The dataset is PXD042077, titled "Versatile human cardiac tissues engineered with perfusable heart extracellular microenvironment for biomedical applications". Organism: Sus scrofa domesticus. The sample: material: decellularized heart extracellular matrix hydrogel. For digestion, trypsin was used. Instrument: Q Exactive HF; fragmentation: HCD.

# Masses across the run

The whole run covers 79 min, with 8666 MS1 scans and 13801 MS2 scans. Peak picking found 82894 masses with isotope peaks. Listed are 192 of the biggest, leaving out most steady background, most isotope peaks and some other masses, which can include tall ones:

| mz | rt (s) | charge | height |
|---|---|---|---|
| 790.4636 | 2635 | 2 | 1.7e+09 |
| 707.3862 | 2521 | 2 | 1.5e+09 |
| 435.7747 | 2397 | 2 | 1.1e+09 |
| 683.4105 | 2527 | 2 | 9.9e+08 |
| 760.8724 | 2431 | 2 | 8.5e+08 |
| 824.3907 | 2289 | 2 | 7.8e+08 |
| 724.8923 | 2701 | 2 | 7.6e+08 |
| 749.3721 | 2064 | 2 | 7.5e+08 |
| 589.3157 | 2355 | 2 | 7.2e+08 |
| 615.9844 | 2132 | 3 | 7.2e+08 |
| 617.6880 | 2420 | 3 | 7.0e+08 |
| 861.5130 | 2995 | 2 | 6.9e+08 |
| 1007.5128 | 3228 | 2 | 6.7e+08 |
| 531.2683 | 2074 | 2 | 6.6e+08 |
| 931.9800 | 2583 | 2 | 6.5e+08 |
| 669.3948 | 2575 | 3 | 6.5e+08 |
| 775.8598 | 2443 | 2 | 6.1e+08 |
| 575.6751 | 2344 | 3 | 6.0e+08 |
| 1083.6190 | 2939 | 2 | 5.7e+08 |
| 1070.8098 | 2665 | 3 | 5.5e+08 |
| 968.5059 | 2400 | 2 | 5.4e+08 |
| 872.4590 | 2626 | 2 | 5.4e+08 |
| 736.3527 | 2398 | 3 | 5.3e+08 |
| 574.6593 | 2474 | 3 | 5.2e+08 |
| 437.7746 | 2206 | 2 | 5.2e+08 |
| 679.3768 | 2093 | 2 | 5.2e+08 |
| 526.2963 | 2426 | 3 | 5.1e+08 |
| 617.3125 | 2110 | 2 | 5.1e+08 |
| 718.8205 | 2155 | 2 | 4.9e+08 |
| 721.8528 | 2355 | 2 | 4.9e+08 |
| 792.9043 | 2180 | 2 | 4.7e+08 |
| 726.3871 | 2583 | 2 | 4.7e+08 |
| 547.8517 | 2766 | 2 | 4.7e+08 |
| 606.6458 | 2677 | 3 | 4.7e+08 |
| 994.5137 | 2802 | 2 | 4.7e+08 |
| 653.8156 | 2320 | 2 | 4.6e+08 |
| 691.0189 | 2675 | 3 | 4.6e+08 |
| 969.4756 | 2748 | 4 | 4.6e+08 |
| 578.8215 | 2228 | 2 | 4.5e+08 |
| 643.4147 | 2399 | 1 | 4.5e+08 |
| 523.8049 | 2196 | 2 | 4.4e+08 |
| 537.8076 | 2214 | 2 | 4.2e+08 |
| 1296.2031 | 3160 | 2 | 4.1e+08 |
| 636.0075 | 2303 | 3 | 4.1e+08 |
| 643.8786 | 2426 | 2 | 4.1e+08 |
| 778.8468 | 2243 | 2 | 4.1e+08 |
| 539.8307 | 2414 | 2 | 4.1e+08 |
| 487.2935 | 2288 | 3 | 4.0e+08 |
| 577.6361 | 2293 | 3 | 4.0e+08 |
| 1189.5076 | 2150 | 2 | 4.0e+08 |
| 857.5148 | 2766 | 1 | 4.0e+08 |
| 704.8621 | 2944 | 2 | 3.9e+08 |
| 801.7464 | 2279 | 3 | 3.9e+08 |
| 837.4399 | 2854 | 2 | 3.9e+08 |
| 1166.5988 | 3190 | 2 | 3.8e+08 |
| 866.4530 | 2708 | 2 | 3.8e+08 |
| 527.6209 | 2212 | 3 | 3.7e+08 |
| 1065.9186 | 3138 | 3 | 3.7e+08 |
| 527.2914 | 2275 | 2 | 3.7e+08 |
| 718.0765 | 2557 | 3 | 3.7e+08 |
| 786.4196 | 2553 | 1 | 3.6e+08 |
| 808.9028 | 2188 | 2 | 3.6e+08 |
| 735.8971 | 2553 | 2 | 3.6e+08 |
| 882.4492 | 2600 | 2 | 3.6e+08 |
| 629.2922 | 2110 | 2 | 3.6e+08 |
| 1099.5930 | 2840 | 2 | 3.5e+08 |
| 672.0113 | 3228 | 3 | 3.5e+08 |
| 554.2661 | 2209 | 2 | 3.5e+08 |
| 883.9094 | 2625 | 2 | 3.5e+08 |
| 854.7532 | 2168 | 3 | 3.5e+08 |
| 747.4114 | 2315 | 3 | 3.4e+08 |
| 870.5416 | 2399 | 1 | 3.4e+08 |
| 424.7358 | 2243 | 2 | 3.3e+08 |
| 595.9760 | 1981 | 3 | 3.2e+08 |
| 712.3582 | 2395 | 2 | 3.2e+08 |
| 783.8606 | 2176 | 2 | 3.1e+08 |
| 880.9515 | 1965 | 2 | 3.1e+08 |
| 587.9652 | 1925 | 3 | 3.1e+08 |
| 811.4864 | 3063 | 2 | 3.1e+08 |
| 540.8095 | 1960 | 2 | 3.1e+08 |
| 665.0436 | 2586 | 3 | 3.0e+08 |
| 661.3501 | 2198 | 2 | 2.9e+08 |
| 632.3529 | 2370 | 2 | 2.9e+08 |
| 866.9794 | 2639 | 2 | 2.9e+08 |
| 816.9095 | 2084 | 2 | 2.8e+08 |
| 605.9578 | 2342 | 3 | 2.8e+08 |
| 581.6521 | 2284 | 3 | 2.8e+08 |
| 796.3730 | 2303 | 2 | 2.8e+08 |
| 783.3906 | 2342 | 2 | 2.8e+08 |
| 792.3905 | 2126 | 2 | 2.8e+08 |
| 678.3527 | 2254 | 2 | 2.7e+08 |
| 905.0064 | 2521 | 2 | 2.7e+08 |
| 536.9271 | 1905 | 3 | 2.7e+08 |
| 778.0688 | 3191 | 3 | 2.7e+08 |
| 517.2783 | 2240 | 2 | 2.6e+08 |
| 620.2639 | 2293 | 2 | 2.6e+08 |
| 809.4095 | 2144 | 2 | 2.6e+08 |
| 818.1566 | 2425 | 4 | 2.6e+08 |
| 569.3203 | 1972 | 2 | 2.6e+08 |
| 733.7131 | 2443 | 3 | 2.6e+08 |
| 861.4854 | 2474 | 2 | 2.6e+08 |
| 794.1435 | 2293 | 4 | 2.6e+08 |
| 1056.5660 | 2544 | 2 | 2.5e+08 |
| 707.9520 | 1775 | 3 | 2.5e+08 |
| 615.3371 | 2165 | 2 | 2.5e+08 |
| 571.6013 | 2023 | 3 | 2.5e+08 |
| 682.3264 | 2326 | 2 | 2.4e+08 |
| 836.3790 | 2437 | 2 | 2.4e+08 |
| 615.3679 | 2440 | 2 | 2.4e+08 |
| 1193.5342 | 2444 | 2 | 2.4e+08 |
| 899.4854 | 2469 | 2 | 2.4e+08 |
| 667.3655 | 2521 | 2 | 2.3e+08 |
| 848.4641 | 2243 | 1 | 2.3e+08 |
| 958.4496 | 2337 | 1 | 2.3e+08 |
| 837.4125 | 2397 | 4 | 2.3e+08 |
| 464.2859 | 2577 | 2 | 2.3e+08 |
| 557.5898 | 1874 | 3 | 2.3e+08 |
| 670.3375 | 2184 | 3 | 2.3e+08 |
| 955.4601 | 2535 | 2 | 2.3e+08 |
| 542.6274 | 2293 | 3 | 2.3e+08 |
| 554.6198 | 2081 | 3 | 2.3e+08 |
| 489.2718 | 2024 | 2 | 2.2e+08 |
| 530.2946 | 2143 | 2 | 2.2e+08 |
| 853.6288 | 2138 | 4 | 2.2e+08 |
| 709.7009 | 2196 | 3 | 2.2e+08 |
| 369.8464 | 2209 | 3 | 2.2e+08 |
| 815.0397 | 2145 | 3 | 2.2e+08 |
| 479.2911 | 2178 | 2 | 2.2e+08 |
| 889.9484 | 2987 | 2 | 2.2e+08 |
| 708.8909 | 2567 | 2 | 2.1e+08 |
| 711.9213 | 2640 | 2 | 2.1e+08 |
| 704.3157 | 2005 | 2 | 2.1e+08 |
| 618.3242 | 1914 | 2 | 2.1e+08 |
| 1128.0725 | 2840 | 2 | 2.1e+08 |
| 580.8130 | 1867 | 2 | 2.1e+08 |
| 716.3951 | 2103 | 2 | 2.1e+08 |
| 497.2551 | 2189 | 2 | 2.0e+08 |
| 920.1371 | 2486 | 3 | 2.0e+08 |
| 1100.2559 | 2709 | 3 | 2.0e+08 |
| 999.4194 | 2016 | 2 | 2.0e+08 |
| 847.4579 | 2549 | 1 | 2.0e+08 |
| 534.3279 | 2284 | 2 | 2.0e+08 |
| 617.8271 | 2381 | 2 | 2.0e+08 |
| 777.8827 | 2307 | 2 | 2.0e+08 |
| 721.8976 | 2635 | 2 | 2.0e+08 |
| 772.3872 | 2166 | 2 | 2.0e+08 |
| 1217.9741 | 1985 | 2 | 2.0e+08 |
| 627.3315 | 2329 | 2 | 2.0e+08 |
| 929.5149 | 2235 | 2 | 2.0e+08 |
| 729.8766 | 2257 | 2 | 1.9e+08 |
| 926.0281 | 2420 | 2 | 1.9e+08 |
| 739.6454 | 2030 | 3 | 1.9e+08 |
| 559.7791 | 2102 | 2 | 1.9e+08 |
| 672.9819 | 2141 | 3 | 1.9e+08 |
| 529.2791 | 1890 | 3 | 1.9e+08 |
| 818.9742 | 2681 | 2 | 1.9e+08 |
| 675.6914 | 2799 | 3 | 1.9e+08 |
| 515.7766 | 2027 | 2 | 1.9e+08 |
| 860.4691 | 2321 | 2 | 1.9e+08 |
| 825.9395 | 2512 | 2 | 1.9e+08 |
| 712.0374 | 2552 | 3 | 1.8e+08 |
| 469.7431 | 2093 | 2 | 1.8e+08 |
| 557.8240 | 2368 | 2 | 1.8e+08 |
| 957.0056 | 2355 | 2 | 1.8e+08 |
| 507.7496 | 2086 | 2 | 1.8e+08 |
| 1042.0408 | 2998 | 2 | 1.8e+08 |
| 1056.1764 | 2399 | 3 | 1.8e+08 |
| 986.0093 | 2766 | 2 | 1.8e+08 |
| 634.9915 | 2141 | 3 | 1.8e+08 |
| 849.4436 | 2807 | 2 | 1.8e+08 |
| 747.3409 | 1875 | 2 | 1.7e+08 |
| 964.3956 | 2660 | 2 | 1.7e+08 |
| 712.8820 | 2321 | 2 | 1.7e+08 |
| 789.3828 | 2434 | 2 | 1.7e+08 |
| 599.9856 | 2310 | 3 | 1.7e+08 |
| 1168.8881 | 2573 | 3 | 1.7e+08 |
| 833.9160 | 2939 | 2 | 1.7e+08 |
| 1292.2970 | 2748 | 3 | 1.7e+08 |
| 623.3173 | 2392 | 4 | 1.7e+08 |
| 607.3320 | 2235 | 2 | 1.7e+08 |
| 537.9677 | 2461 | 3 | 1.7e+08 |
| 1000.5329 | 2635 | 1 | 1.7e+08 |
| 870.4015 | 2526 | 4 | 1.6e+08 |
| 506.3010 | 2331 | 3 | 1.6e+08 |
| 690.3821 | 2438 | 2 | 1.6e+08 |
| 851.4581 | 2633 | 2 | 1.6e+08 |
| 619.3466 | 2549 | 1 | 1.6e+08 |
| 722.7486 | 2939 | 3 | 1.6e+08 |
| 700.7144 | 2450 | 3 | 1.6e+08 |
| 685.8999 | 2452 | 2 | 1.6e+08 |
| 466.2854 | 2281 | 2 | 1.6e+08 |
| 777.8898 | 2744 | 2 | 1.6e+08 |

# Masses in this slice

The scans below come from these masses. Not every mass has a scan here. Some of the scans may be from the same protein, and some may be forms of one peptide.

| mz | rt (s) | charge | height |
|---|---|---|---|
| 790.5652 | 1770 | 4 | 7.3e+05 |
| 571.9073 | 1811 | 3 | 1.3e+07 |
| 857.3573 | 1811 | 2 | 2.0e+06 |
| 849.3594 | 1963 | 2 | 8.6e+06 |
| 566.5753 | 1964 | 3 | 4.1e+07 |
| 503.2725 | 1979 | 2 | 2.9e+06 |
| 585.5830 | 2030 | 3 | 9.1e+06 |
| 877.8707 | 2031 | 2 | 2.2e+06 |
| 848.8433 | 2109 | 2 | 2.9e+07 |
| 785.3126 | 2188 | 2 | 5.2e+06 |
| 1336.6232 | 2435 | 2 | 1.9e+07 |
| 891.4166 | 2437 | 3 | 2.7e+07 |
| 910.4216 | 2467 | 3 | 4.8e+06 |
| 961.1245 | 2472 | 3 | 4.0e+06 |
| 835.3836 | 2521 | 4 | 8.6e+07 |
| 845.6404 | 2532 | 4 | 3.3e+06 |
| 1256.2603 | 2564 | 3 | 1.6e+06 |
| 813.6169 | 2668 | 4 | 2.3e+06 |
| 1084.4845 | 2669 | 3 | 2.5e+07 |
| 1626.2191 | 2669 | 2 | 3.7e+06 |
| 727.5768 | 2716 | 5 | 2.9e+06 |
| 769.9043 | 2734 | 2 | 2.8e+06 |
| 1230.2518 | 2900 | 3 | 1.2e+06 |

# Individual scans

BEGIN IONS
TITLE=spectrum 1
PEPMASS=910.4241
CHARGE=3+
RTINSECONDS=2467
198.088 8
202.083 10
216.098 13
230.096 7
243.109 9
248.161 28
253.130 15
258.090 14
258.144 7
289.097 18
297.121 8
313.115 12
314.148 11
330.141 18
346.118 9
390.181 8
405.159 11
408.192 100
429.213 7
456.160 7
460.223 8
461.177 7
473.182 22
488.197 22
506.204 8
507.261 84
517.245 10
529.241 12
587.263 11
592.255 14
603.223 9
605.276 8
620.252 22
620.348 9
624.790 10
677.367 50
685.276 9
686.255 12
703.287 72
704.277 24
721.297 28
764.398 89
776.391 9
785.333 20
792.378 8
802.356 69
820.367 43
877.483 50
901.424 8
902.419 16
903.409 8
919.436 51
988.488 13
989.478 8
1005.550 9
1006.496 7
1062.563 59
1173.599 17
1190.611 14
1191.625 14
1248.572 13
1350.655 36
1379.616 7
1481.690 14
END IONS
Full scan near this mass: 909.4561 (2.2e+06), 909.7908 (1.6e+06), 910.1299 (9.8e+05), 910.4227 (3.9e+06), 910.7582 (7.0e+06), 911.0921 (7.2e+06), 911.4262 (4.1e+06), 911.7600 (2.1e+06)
Assigned peaks: y3 (408.19); y7 (764.40); y4 (507.26); b6-H2O (703.29); b7-H2O (802.36); y10 (1062.56); b8 (919.44); y6 (677.37); y8 (877.48); b7 (820.37); y12 (1350.66); y2 (248.16); b6 (721.30); b4 (473.18); b5 (620.25); C(+57.02)Q internal (289.10); SNQ internal (330.14); y11-NH3 (1173.60); PC(+57.02) internal (258.09); y11 (1190.61); a5 (592.26); y13 (1481.69); b11 (1248.57); b2 (216.10); QGQ internal (314.15); PC(+57.02)F internal (405.16); SN internal (202.08); NQ internal (243.11); C(+57.02)QG internal (346.12); y5 (620.35); y9 (1005.55); y3-H2O (390.18); b2-H2O (198.09); a7 (792.38); PC(+57.02)FT internal (506.20); PC(+57.02)FTV internal (605.28); b8-H2O (901.42); LSG internal (258.14); VSNQ internal (429.21); PC(+57.02)-CO internal (230.10); b12 (1379.62)
ID: (+57.02)-TGPC(+57.02)FTVVSNQMC(+57.02)QGQLSGIVC(+57.02)TK (prob. 65%)

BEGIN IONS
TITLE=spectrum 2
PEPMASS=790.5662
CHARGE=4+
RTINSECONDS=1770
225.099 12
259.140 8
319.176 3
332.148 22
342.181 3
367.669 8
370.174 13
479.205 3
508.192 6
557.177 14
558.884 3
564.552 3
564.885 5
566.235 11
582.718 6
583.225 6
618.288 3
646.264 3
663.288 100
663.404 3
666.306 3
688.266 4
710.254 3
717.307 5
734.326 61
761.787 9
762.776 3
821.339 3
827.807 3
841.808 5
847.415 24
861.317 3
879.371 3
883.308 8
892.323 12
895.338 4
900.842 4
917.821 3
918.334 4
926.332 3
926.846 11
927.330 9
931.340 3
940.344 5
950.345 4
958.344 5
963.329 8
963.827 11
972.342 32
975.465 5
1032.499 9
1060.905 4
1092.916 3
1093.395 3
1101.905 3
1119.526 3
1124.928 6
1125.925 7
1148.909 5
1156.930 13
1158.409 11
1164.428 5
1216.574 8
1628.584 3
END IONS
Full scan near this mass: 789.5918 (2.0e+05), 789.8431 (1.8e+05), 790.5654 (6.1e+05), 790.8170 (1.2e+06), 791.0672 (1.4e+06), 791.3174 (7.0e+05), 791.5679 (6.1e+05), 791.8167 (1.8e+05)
Assigned peaks: y6 (663.29); y7 (734.33); b16^2 (972.34); y8 (847.42); y6^2 (332.15); b5 (557.18); PSGQ internal (370.17); b20^2 (1156.93); b2 (225.10); b15^2 (892.32); y5 (566.24); b16-NH3^2 (963.83); y10 (1032.50); b13^2 (761.79); y12 (1216.57); y7^2 (367.67); b16-H2O^2 (963.33); b15-H2O^2 (883.31); b10^2+i (583.23); b13^3 (508.19); b10^2 (582.72); b14^2 (841.81); y9 (975.47); b10 (1164.43); y7-NH3 (717.31); b12^2 (688.27); y4 (479.21); y6-NH3 (646.26); y11 (1119.53); y3 (319.18)
ID: HSC(+57.02)GDGFC(+57.02)SRPNM(+15.99)C(+57.02)TC(+57.02)PSGQIAPSC(+57.02)GSR (prob. 99%)

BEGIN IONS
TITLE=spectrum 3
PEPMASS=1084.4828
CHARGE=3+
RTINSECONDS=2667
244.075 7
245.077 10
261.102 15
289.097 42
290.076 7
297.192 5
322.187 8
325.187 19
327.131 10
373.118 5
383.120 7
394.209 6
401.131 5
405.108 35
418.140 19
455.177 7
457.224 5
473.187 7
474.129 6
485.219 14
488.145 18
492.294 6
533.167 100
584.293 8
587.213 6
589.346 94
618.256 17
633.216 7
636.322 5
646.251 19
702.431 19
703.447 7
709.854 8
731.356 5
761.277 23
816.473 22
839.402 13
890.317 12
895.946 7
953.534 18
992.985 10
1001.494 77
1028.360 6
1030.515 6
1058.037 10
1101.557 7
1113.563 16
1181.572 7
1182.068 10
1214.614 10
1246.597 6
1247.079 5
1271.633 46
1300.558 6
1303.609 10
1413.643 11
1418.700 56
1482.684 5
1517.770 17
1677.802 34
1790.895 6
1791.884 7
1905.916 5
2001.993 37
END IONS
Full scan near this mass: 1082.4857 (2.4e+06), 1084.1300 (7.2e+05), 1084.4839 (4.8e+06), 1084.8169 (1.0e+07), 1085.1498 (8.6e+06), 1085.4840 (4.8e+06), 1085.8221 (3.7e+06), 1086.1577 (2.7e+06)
Assigned peaks: b4 (533.17); y5 (589.35); y17^2 (1001.49); y12 (1418.70); y11 (1271.63); b2 (289.10); y17 (2001.99); C(+57.02)ED internal (405.11); y14 (1677.80); b6 (761.28); y7 (816.47); y6 (702.43); b5 (646.25); b3 (418.14); LPN internal (325.19); y8 (953.53); y13 (1517.77); a5 (618.26); y9 (1113.56); a2 (261.10); PNIC(+57.02) internal (485.22); y14^2 (839.40); b7 (890.32); y20^2+i (1182.07); y18^2 (1058.04); y10 (1214.61); ED internal (245.08); y22^2 (1303.61); y17-NH3^2 (992.99); y12^2 (709.85); y2 (322.19); EDID internal (473.19); y15+i (1791.88); y19^2 (1101.56); y15^2 (895.95); y20^2 (1181.57); y15 (1790.90); y4 (492.29); y11^2 (636.32); PNIC(+57.02)VF internal (731.36)
ID: (+57.02)-AC(+57.02)EDIDEC(+57.02)SLPNIC(+57.02)VFGTC(+57.02)HNLPGLFR (prob. 90%)

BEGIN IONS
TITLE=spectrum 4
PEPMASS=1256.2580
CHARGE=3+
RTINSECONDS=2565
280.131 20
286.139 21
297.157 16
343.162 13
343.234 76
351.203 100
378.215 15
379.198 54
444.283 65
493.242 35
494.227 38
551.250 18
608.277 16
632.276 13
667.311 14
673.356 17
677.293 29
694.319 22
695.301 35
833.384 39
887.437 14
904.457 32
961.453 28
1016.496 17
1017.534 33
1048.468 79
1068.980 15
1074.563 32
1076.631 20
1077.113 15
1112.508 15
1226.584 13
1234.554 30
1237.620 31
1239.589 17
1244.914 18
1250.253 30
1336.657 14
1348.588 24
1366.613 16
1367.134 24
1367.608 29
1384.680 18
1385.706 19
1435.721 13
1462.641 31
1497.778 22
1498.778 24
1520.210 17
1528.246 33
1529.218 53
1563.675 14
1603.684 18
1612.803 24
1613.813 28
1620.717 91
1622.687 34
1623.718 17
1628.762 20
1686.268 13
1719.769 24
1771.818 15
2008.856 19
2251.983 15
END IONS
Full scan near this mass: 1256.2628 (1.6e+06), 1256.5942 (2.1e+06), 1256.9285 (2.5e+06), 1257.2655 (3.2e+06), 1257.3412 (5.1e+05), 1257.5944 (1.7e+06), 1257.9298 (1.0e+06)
Assigned peaks: y14 (1620.72); y9 (1048.47); y3 (343.23); y4 (444.28); b4-NH3 (379.20); y7 (833.38); b5-NH3 (494.23); b5-H2O (493.24); b8-NH3 (695.30); b11-H2O (1017.53); b12-H2O (1074.56); b10-H2O (904.46); b13-H2O (1237.62); y12 (1462.64); y10 (1234.55); p-H2O^3 (1250.25); b16-H2O+i (1613.81); y8 (961.45); b16-H2O (1612.80); b15-NH3 (1498.78); y11 (1348.59); y15 (1719.77); b8-H2O (694.32); b15-H2O (1497.78); AVD internal (286.14); y29^2 (1628.76); b3-NH3 (280.13); y17 (2008.86); b6-NH3 (551.25); b14-H2O (1384.68); y14-NH3 (1603.68); y6 (673.36); b7-NH3 (608.28); y23^2 (1366.61); b3 (297.16); y18^2 (1068.98); y19 (2251.98); b4-H2O (378.22); y13 (1563.68); y30^2 (1686.27); AVDG internal (343.16)
ID: QPAVDGGSPILGYFIDKC(+57.02)EVGTNNWSQC(+57.02)NDTPVK (prob. 99%)

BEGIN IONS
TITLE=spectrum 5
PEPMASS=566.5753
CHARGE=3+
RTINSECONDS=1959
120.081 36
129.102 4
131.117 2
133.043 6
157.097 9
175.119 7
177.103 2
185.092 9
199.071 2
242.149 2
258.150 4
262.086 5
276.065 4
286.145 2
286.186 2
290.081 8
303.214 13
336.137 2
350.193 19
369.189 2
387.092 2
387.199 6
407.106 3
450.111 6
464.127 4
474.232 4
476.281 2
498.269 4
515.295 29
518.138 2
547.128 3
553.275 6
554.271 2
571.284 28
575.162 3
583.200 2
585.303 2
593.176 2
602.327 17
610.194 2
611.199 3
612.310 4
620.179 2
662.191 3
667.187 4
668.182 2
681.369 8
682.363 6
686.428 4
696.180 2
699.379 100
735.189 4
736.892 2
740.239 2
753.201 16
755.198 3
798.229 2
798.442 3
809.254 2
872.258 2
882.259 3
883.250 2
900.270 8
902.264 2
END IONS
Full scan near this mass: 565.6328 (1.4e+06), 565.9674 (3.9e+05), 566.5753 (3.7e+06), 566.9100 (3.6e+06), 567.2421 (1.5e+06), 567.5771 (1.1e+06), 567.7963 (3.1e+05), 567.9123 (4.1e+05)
Assigned peaks: y6 (699.38); imm. F (120.08); y4 (515.30); y6^2 (350.19); y5 (602.33); b6 (753.20); y2 (303.21); PS-CO internal (157.10); PS internal (185.09); b2 (290.08); b7 (900.27); y6-H2O (681.37); PSPDR internal (553.28); b3 (450.11); a1 (133.04); a2 (262.09); y4^2 (258.15); C(+57.02)D internal (276.07); b6-H2O (735.19); y4-NH3 (498.27); C(+57.02)DMG internal (464.13); y1-H2O (129.10); y7 (798.44); C(+57.02)DM internal (407.11); b7-H2O (882.26); b4-H2O (547.13); y2-NH3 (286.19); a5 (668.18); y5-NH3 (585.30); b5 (696.18); MGF internal (336.14); PDR internal (369.19)
ID: C(+57.02)EC(+57.02)DMGFVPSPDRK (prob. 99%)

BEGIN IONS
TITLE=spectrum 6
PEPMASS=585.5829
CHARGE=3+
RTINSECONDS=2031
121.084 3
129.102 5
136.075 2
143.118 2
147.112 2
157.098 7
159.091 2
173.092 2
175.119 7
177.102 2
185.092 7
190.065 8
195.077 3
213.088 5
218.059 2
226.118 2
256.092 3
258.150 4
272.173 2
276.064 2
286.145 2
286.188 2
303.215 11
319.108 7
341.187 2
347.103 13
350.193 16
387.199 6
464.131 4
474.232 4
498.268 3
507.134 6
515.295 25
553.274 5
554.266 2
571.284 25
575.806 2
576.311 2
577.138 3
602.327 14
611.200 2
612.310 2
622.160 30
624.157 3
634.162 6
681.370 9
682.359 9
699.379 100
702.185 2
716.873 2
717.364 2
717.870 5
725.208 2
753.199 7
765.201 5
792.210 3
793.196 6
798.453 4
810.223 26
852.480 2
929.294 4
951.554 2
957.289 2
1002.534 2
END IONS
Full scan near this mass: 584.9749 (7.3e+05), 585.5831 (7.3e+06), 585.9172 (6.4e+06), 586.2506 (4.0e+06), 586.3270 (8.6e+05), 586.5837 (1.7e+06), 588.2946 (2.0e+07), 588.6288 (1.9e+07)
Against scan 5, the neutral mass is about 57.02 Da heavier. The peaks in common include scan 5's y2, y4, y4^2, y5, y6, y6^2 and y7. Moved by the same mass: that scan's b2 to 347.10, b3 to 507.13, b5 to 753.20, b6 to 810.22, b7 to 957.29.
Assigned peaks: y6 (699.38); b4 (622.16); b6 (810.22); y4 (515.30); y6^2 (350.19); y5 (602.33); b2 (347.10); y2 (303.22); y6-H2O (681.37); y6-NH3 (682.36); a1 (190.07); b5 (753.20); PS internal (185.09); a2 (319.11); PS-CO internal (157.10); b3 (507.13); PD internal (213.09); y1-H2O (129.10); PSPDR internal (553.27); a7 (929.29); y4^2 (258.15); C(+57.02)DMG internal (464.13); y7 (798.45); b6-H2O (792.21); y4-NH3 (498.27); y1 (147.11); y6-H2O^2 (341.19); b7 (957.29); b1 (218.06); y2-NH3 (286.19); a5 (725.21); C(+57.02)D internal (276.06); y9 (1002.53)
ID: (+57.02)-C(+57.02)EC(+57.02)DMGFVPSPDRK (prob. 90%)

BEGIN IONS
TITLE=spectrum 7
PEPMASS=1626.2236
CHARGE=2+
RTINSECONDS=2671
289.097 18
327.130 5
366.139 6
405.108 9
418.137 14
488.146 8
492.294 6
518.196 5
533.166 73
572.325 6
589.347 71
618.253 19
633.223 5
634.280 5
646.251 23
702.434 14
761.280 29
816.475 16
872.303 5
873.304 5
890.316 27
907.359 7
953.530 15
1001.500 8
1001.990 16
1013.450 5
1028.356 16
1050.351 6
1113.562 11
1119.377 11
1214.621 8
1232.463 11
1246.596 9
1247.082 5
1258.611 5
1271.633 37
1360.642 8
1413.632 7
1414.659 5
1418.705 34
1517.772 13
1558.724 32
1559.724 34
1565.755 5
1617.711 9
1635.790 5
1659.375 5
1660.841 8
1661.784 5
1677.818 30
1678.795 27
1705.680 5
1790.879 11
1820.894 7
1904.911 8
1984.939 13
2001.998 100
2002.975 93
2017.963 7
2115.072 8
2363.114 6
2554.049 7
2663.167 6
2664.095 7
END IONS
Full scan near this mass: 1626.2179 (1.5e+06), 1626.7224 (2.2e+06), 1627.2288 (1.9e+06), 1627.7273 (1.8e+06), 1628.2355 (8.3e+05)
Same neutral mass as scan 3, at another charge and at about the same time. The peaks in common include scan 3's y10, y11, y12, y13, y14, y15, y17 and y17^2.
Assigned peaks: y17 (2002.00); b4 (533.17); y5 (589.35); y11 (1271.63); y12 (1418.71); y14 (1677.82); b6 (761.28); b7 (890.32); b5 (646.25); a5 (618.25); b2 (289.10); y7 (816.48); y8 (953.53); b3 (418.14); y6 (702.43); y13 (1517.77); y17-NH3 (1984.94); y9 (1113.56); y15 (1790.88); b10-H2O (1232.46); b9-H2O (1119.38); C(+57.02)ED internal (405.11); p-NH3^2 (1617.71); y16 (1904.91); y17^2 (1001.50); y18 (2115.07); y10 (1214.62); y4 (492.29); y5-NH3 (572.33); b8 (1050.35); C(+57.02)EDI internal (518.20); b7-H2O+i (873.30); b7-H2O (872.30)
ID: (+57.02)-AC(+57.02)EDIDEC(+57.02)SLPNIC(+57.02)VFGTC(+57.02)HNLPGLFR (prob. 90%)

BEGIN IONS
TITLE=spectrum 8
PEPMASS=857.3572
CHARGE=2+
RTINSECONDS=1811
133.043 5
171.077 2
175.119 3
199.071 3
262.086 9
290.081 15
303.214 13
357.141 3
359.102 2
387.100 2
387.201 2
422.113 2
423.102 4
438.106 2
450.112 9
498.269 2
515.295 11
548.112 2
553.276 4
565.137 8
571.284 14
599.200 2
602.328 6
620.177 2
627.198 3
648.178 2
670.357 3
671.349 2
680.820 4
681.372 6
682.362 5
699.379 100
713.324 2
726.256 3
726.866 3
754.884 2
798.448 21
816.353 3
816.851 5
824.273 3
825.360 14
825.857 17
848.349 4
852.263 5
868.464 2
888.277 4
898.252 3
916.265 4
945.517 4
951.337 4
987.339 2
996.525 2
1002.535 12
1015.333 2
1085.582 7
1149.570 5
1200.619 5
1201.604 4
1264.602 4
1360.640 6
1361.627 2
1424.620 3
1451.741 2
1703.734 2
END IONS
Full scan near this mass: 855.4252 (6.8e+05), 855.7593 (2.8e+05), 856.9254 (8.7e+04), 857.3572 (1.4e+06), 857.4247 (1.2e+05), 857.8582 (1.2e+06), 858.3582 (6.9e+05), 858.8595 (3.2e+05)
Relative to scan 5, this peptide measures about 16.00 Da heavier. Recurring here: scan 5's b2, b3, y2, y4, y5, y6 and y7. Shifted by that mass: scan 5's b7 to 916.27.
Assigned peaks: y6 (699.38); y7 (798.45); p-CH4SO^2+i (825.86); b2 (290.08); p-CH4SO^2 (825.36); y2 (303.21); y9 (1002.54); y4 (515.30); b3 (450.11); a2 (262.09); b4 (565.14); y10-CH4SO (1085.58); y5 (602.33); y6-H2O (681.37); y12-CH4SO (1360.64); b7-CH4SO (852.26); y10 (1149.57); a1 (133.04); b8-CH4SO (951.34); y8 (945.52); y11 (1264.60); b7 (916.27); PSPDR internal (553.28); p-H2O^2 (848.35); C(+57.02)DM(+15.99) internal (423.10); y12 (1424.62); b7-H2O (898.25); a8 (987.34); b8 (1015.33); a3 (422.11); b5-CH4SO (648.18); y4-NH3 (498.27)
ID: C(+57.02)EC(+57.02)DM(+15.99)GFVPSPDRK (prob. 99%)

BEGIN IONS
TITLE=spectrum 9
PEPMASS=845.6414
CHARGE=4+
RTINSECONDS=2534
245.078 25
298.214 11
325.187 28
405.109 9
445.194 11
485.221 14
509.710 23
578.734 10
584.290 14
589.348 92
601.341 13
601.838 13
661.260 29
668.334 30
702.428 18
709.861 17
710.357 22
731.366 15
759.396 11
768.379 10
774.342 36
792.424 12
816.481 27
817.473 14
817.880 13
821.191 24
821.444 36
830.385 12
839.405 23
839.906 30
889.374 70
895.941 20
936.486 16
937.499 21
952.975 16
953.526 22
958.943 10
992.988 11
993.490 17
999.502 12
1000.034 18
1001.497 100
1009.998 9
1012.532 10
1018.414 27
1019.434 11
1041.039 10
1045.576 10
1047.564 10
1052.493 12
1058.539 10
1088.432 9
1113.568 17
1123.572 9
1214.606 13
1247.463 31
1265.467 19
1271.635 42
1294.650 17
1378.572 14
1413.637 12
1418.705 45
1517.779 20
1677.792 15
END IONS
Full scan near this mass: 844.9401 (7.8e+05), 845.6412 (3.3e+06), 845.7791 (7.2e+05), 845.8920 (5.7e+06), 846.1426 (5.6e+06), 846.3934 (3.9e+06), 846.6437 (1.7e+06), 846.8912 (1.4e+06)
Relative to scan 7, this peptide measures about 128.10 Da heavier. Shared peaks include scan 7's y8, y9, y10, y11, y12, y13, y14 and y17^2. Moved by the same mass: that scan's b4 to 661.26 (b5 here), b5 to 774.34 (b6 here), b6 to 889.37 (b7 here), b7 to 1018.41 (b8 here).
Assigned peaks: y17^2 (1001.50); y5 (589.35); b7 (889.37); y12 (1418.71); y11 (1271.64); b6 (774.34); b10-H2O (1247.46); y14^2+i (839.91); b5 (661.26); LPN internal (325.19); b8 (1018.41); y7 (816.48); ED internal (245.08); y14^2 (839.41); b8^2 (509.71); y12^2+i (710.36); y8 (953.53); y13 (1517.78); y15^2 (895.94); b10 (1265.47); y6 (702.43); y12^2 (709.86); y9 (1113.57); y17-NH3^2+i (993.49); y8-NH3 (936.49); y16^2 (952.98); y14 (1677.79); PNIC(+57.02) internal (485.22); b11 (1378.57); PNIC(+57.02)V internal (584.29); y10 (1214.61); y14-H2O^2 (830.39); y17-NH3^2 (992.99); y13^2 (759.40); b7^2 (445.19); C(+57.02)ED internal (405.11)
ID: (+57.02)-KAC(+57.02)EDIDEC(+57.02)SLPNIC(+57.02)VFGTC(+57.02)HNLPGLFR (prob. 50%) / K(+57.02)AC(+57.02)EDIDEC(+57.02)SLPNIC(+57.02)VFGTC(+57.02)HNLPGLFR (prob. 10%) / KAC(+57.02)E(+57.02)DIDEC(+57.02)SLPNIC(+57.02)VFGTC(+57.02)HNLPGLFR (prob. 5%)
Same sequence; the site is what is uncertain.

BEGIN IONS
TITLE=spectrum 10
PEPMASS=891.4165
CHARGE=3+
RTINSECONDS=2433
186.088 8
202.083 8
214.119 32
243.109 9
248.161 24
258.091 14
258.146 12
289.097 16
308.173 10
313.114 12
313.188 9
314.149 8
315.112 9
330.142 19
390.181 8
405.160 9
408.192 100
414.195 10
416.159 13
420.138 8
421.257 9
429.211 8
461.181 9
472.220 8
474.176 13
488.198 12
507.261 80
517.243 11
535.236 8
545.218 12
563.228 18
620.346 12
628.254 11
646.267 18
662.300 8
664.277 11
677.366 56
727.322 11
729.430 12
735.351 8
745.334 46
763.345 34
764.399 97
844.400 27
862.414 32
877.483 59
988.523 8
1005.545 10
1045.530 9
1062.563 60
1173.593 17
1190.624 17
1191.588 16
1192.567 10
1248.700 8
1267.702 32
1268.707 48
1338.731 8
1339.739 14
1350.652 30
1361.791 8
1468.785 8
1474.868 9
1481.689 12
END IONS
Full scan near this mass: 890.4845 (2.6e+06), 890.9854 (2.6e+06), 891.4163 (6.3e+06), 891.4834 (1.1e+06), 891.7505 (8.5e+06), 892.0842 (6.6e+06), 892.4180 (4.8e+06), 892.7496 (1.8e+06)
Assigned peaks: y3 (408.19); y7 (764.40); y4 (507.26); y10 (1062.56); y8 (877.48); y6 (677.37); b7-H2O (745.33); b7 (763.35); b8 (862.41); y12 (1350.65); b8-H2O (844.40); y2 (248.16); SNQ internal (330.14); b6-H2O (646.27); b5 (563.23); y11-NH3 (1173.59); y11 (1190.62); C(+57.02)Q internal (289.10); PC(+57.02) internal (258.09); b4 (416.16); C(+57.02)QGQ internal (474.18); y5 (620.35); y13 (1481.69); b5-H2O (545.22); LSG internal (258.15); b6 (664.28); y9 (1005.55); y10-NH3 (1045.53); SNQM internal (461.18); PC(+57.02)F internal (405.16); NQ internal (243.11); GPC(+57.02) internal (315.11); a5 (535.24); y9-NH3 (988.52); QGQ internal (314.15); y3-H2O (390.18); VSNQ internal (429.21); a7 (735.35); QG internal (186.09); SN internal (202.08); QMC(+57.02) internal (420.14)
ID: TGPC(+57.02)FTVVSNQMC(+57.02)QGQLSGIVC(+57.02)TK (prob. 99%)

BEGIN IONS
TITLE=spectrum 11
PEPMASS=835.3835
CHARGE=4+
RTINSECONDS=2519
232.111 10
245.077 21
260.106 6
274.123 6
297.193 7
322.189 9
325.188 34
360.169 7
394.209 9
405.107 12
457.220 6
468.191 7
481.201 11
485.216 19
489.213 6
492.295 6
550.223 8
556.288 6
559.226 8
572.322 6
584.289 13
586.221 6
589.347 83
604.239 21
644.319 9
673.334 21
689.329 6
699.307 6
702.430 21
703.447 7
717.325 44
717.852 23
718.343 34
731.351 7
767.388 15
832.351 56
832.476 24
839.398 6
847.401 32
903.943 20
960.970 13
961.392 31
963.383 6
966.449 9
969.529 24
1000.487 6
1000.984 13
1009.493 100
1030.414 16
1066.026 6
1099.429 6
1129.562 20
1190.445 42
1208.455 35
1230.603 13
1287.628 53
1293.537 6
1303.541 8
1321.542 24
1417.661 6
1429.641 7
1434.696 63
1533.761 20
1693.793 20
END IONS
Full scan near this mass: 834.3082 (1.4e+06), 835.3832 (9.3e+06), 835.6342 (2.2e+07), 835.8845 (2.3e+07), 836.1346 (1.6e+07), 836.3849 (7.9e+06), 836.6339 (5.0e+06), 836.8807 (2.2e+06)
Relative to scan 7, this peptide measures about 87.07 Da heavier. Shared peaks include that scan's y4, y5 and y6.
Assigned peaks: y17^2 (1009.49); y5 (589.35); y12 (1434.70); b7 (832.35); y11 (1287.63); b6 (717.33); b10-H2O (1190.45); b10 (1208.46); LPN internal (325.19); y14^2 (847.40); b8 (961.39); b11 (1321.54); y8 (969.53); y12^2 (717.85); b5 (604.24); ED internal (245.08); y17^3 (673.33); y6 (702.43); y13 (1533.76); y14 (1693.79); y15^2 (903.94); y9 (1129.56); PNIC(+57.02) internal (485.22); y13^2 (767.39); y16^2 (960.97); PNIC(+57.02)V internal (584.29); y17-NH3^2 (1000.98); y10 (1230.60); C(+57.02)ED internal (405.11); b8^2 (481.20); C(+57.02)V-CO internal (232.11); y11^2 (644.32); y2 (322.19); b11-H2O (1303.54); PNIC(+57.02)VF internal (731.35); b3 (360.17); IC(+57.02) internal (274.12); a6 (689.33); y4 (492.30); b6-H2O (699.31); y5-NH3 (572.32); y17-H2O^2 (1000.49); y18^2 (1066.03); b4 (489.21); y12-NH3 (1417.66); C(+57.02)V internal (260.11)
ID: KAC(+57.02)EDIDEC(+57.02)SLPNIC(+57.02)VFGTC(+57.02)H(+15.99)NLPGLFR (prob. 50%)

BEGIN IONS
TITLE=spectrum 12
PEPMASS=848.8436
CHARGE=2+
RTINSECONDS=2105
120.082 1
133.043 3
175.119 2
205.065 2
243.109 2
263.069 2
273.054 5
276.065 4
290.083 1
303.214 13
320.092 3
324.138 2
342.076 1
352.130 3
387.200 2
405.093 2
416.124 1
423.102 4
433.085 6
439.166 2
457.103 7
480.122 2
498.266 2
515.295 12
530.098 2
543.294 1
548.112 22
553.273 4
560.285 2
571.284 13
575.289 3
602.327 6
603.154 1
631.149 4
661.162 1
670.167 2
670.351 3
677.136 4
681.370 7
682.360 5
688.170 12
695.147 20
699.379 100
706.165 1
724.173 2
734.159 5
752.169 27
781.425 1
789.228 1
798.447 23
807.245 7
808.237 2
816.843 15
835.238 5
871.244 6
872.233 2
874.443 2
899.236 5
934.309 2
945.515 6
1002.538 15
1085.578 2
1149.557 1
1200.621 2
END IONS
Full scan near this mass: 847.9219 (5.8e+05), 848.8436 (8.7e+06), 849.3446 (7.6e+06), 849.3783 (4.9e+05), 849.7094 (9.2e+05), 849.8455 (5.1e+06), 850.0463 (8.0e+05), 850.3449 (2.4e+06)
Compared with scan 8, this peptide measures about 17.03 Da lighter. Shared peaks include that scan's y2, y4, y5, y6, y7, y8 and y9. Moved by the same mass: that scan's b2 to 273.05, b3 to 433.09, b4 to 548.11, b7 to 899.24.
Assigned peaks: y6 (699.38); b6 (752.17); y7 (798.45); b4 (548.11); b5 (695.15); p-CH4SO^2 (816.84); y9 (1002.54); y2 (303.21); b6-CH4SO (688.17); y4 (515.30); y6-H2O (681.37); a7 (871.24); b3 (433.09); y5 (602.33); y8 (945.52); b7-CH4SO (835.24); b6-H2O (734.16); b2 (273.05); b7 (899.24); C(+57.02)D internal (276.07); b5-H2O (677.14); b5-CH4SO (631.15); PSPDR internal (553.27); C(+57.02)DM(+15.99) internal (423.10); imm. C(cam) (133.04); y10^2 (575.29); M(+15.99)GF internal (352.13); DM(+15.99)G internal (320.09); y4-NH3 (498.27); y10-CH4SO (1085.58); C(+57.02)DM(+15.99)G internal (480.12); b4-H2O (530.10); b8-CH4SO (934.31); M(+15.99)G internal (205.07); DM(+15.99) internal (263.07); a3 (405.09); a6 (724.17); EC(+57.02) internal (290.08); imm. F (120.08); y7-NH3 (781.43); y10-CH4SO^2 (543.29)
ID: C(+39.99)EC(+57.02)DM(+15.99)GFVPSPDRK (prob. 75%)

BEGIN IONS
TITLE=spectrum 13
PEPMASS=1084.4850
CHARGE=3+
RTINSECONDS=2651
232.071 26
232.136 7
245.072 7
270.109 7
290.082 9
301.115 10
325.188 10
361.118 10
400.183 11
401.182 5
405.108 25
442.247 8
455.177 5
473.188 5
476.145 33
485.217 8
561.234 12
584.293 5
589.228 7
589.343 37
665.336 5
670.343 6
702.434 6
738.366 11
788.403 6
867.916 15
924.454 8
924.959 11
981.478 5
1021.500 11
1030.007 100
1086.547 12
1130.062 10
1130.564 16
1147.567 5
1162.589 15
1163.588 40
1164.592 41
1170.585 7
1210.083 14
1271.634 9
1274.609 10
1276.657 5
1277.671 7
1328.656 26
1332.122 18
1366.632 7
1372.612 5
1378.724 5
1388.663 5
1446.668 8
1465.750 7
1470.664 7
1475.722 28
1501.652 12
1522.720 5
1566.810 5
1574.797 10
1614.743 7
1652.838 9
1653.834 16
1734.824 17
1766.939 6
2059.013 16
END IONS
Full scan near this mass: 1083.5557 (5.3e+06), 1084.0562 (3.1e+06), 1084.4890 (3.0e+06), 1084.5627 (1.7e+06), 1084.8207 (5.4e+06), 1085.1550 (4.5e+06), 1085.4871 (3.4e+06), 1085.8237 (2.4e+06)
Assigned peaks: y17^2 (1030.01); y5 (589.34); b4 (476.15); y12 (1475.72); y11 (1328.66); C(+57.02)ED internal (405.11); y22^2 (1332.12); y14 (1734.82); y17 (2059.01); y19^2+i (1130.56); y14^2 (867.92); y20^2 (1210.08); y18^2 (1086.55); a5 (561.23); y15^2+i (924.96); y12^2 (738.37); y17-NH3^2 (1021.50); b3 (361.12); y21^2 (1274.61); y13 (1574.80); y19^2 (1130.06); LPN internal (325.19); C(+57.02)E internal (290.08); y10 (1271.63); PNIC(+57.02) internal (485.22); y15^2 (924.45); y9 (1170.59); b5 (589.23); y6 (702.43); y16^2 (981.48); y23^2 (1388.66); EDID internal (473.19)
ID: AC(+57.02)EDIDEC(+57.02)SLPNIC(+57.02)VFGTC(+57.02)H(+57.02)NLPGLFR (prob. 75%)

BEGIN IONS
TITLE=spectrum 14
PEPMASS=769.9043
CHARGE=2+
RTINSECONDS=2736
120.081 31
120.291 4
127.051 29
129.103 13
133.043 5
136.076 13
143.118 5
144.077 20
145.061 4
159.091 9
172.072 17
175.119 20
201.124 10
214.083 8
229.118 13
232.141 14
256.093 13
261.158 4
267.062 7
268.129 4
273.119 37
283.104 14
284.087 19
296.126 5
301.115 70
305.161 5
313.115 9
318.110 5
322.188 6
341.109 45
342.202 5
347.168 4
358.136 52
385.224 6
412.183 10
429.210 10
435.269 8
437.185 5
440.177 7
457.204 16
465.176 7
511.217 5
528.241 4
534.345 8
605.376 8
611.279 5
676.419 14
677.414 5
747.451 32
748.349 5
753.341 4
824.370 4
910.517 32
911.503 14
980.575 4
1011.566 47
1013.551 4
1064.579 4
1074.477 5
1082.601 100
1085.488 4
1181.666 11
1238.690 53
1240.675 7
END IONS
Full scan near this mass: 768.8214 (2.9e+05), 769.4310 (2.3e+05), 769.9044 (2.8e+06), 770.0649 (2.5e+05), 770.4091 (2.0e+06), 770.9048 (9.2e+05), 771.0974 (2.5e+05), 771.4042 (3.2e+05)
Assigned peaks: no assignments
ID: none found

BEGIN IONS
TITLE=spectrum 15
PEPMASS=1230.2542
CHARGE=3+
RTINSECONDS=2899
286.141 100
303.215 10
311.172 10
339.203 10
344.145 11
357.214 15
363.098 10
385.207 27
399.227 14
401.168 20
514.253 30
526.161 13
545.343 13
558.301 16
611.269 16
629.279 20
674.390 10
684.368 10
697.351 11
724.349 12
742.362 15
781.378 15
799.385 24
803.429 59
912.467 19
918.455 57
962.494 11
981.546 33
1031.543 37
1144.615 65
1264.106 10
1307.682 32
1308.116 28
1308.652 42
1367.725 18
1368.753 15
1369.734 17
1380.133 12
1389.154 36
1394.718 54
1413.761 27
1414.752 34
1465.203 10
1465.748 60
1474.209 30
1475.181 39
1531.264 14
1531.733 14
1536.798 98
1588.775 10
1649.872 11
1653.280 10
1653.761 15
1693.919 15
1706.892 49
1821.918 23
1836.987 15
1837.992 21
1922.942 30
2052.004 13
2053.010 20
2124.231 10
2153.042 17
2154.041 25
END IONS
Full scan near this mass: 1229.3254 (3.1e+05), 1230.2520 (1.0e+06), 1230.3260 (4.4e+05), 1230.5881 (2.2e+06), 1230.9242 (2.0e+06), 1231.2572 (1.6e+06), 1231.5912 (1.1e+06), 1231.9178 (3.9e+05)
Assigned peaks: b3 (286.14); y13 (1536.80); y9 (1144.62); y12 (1465.75); y6 (803.43); y7 (918.46); y11 (1394.72); y15 (1706.89); y8 (1031.54); y24^2 (1389.15); y10 (1307.68); b5 (514.25); y26^2 (1474.21); y17 (1922.94); b4 (385.21); y19+i (2154.04); b8 (799.39); y16 (1821.92); b6 (629.28); GVED internal (401.17); y18+i (2053.01); b9 (912.47); y19 (2153.04); b6-H2O (611.27); b8-H2O (781.38); b7 (742.36); a4 (357.21); LGVE internal (399.23); y4 (545.34); YSC(+57.02)D internal (526.16); y18 (2052.00); b7-H2O (724.35); y24-H2O^2 (1380.13); VED internal (344.15); y14 (1649.87); y26-H2O^2 (1465.20); SC(+57.02)D internal (363.10); y5 (674.39); y2 (303.22); y22^2 (1264.11)
ID: DLGVEDLGIYSC(+57.02)DVTETDGIAASYLIDEEELKR (prob. 99%)

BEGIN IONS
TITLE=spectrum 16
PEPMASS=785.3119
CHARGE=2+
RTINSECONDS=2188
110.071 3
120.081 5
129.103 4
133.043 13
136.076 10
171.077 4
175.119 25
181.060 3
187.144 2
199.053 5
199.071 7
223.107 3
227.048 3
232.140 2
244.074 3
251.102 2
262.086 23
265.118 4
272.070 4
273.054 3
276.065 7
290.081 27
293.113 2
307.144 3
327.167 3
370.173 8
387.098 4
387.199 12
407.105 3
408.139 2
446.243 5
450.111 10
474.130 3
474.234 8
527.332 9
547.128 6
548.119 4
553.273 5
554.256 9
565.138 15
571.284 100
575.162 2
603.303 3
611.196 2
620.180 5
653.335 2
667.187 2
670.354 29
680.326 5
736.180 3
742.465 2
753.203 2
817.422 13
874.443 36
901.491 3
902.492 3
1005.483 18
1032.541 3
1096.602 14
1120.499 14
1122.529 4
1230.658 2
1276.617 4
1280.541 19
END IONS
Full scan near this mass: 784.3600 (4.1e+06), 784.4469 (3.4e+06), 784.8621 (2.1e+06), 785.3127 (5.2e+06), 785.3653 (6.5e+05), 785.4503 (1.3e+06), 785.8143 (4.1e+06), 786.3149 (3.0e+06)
Compared with scan 5, this peptide measures about 128.09 Da lighter. Recurring here: that scan's b2, b3 and b6. Shifted by that mass: scan 5's y2 to 175.12 (y1 here), y4 to 387.20 (y3 here), y5 to 474.23 (y4 here), y6 to 571.28 (y5 here), y7 to 670.35 (y6 here).
Assigned peaks: y5 (571.28); y8 (874.44); y6 (670.35); b2 (290.08); y1 (175.12); a2 (262.09); y11 (1280.54); y9 (1005.48); b4 (565.14); a1 (133.04); y7 (817.42); y3 (387.20); b3 (450.11); y5-NH3 (554.26); y3-NH3 (370.17); y4 (474.23); C(+57.02)D internal (276.07); b4-H2O (547.13); y5-H2O (553.27); imm. F (120.08); b2-H2O (272.07); C(+57.02)DM internal (407.11); y6-NH3^2 (327.17); b6 (753.20)
ID: C(+57.02)EC(+57.02)DMGFVPSPDR (prob. 99%)

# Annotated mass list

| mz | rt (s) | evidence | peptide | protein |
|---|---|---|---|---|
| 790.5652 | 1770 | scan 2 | HSC(+57.02)GDGFC(+57.02)SRPNM(+15.99)C(+57.02)TC(+57.02)PSGQIAPSC(+57.02)GSR | FBN1 |
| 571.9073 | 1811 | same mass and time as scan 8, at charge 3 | C(+57.02)EC(+57.02)DM(+15.99)GFVPSPDRK | a variant or close relative of FBN1 |
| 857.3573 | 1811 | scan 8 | C(+57.02)EC(+57.02)DM(+15.99)GFVPSPDRK | a variant or close relative of FBN1 |
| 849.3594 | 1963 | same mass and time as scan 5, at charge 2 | C(+57.02)EC(+57.02)DMGFVPSPDRK | a variant or close relative of FBN1 |
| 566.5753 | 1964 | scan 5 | C(+57.02)EC(+57.02)DMGFVPSPDRK | a variant or close relative of FBN1 |
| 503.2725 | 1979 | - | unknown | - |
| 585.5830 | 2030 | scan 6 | (+57.02)-C(+57.02)EC(+57.02)DMGFVPSPDRK | a variant or close relative of FBN1 |
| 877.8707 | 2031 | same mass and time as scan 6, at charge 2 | (+57.02)-C(+57.02)EC(+57.02)DMGFVPSPDRK | a variant or close relative of FBN1 |
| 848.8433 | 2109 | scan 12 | C(+39.99)EC(+57.02)DM(+15.99)GFVPSPDRK (uncertain) | a variant or close relative of FBN1, if the peptide is right |
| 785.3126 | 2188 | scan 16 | C(+57.02)EC(+57.02)DMGFVPSPDR | a variant or close relative of FBN1 |
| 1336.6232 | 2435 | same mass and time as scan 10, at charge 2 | TGPC(+57.02)FTVVSNQMC(+57.02)QGQLSGIVC(+57.02)TK | FBN1 |
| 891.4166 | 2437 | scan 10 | TGPC(+57.02)FTVVSNQMC(+57.02)QGQLSGIVC(+57.02)TK | FBN1 |
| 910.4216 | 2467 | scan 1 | (+57.02)-TGPC(+57.02)FTVVSNQMC(+57.02)QGQLSGIVC(+57.02)TK (uncertain) | FBN1, if the peptide is right |
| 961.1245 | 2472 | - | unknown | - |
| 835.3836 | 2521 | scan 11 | KAC(+57.02)EDIDEC(+57.02)SLPNIC(+57.02)VFGTC(+57.02)H(+15.99)NLPGLFR (uncertain) | a variant or close relative of FBN1, if the peptide is right |
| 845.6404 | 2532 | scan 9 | (+57.02)-KAC(+57.02)EDIDEC(+57.02)SLPNIC(+57.02)VFGTC(+57.02)HNLPGLFR (uncertain) | a variant or close relative of FBN1, if the peptide is right |
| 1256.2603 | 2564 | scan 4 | QPAVDGGSPILGYFIDKC(+57.02)EVGTNNWSQC(+57.02)NDTPVK | MYOM1 |
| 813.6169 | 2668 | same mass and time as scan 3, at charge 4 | (+57.02)-AC(+57.02)EDIDEC(+57.02)SLPNIC(+57.02)VFGTC(+57.02)HNLPGLFR | a variant or close relative of FBN1 |
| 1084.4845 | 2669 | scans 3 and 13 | (+57.02)-AC(+57.02)EDIDEC(+57.02)SLPNIC(+57.02)VFGTC(+57.02)HNLPGLFR | a variant or close relative of FBN1 |
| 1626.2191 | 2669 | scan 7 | (+57.02)-AC(+57.02)EDIDEC(+57.02)SLPNIC(+57.02)VFGTC(+57.02)HNLPGLFR | a variant or close relative of FBN1 |
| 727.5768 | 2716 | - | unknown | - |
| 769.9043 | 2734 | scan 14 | unknown | - |
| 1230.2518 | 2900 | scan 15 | DLGVEDLGIYSC(+57.02)DVTETDGIAASYLIDEEELKR | MYOM1 |

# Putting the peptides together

- Scans 2, 3, 5, 6, 7, 8, 10 and 16: 5 peptides of Fibrillin-1 (FBN1, Q9TV36) or of its close relatives. Scans 1, 9, 11, 12 and 13 may belong here too.
- Scans 4 and 15: 2 peptides of Myomesin-1 (MYOM1, A0A480KXA1). These scans cover residues 500-533 and 1167-1199 of its 1656 residues.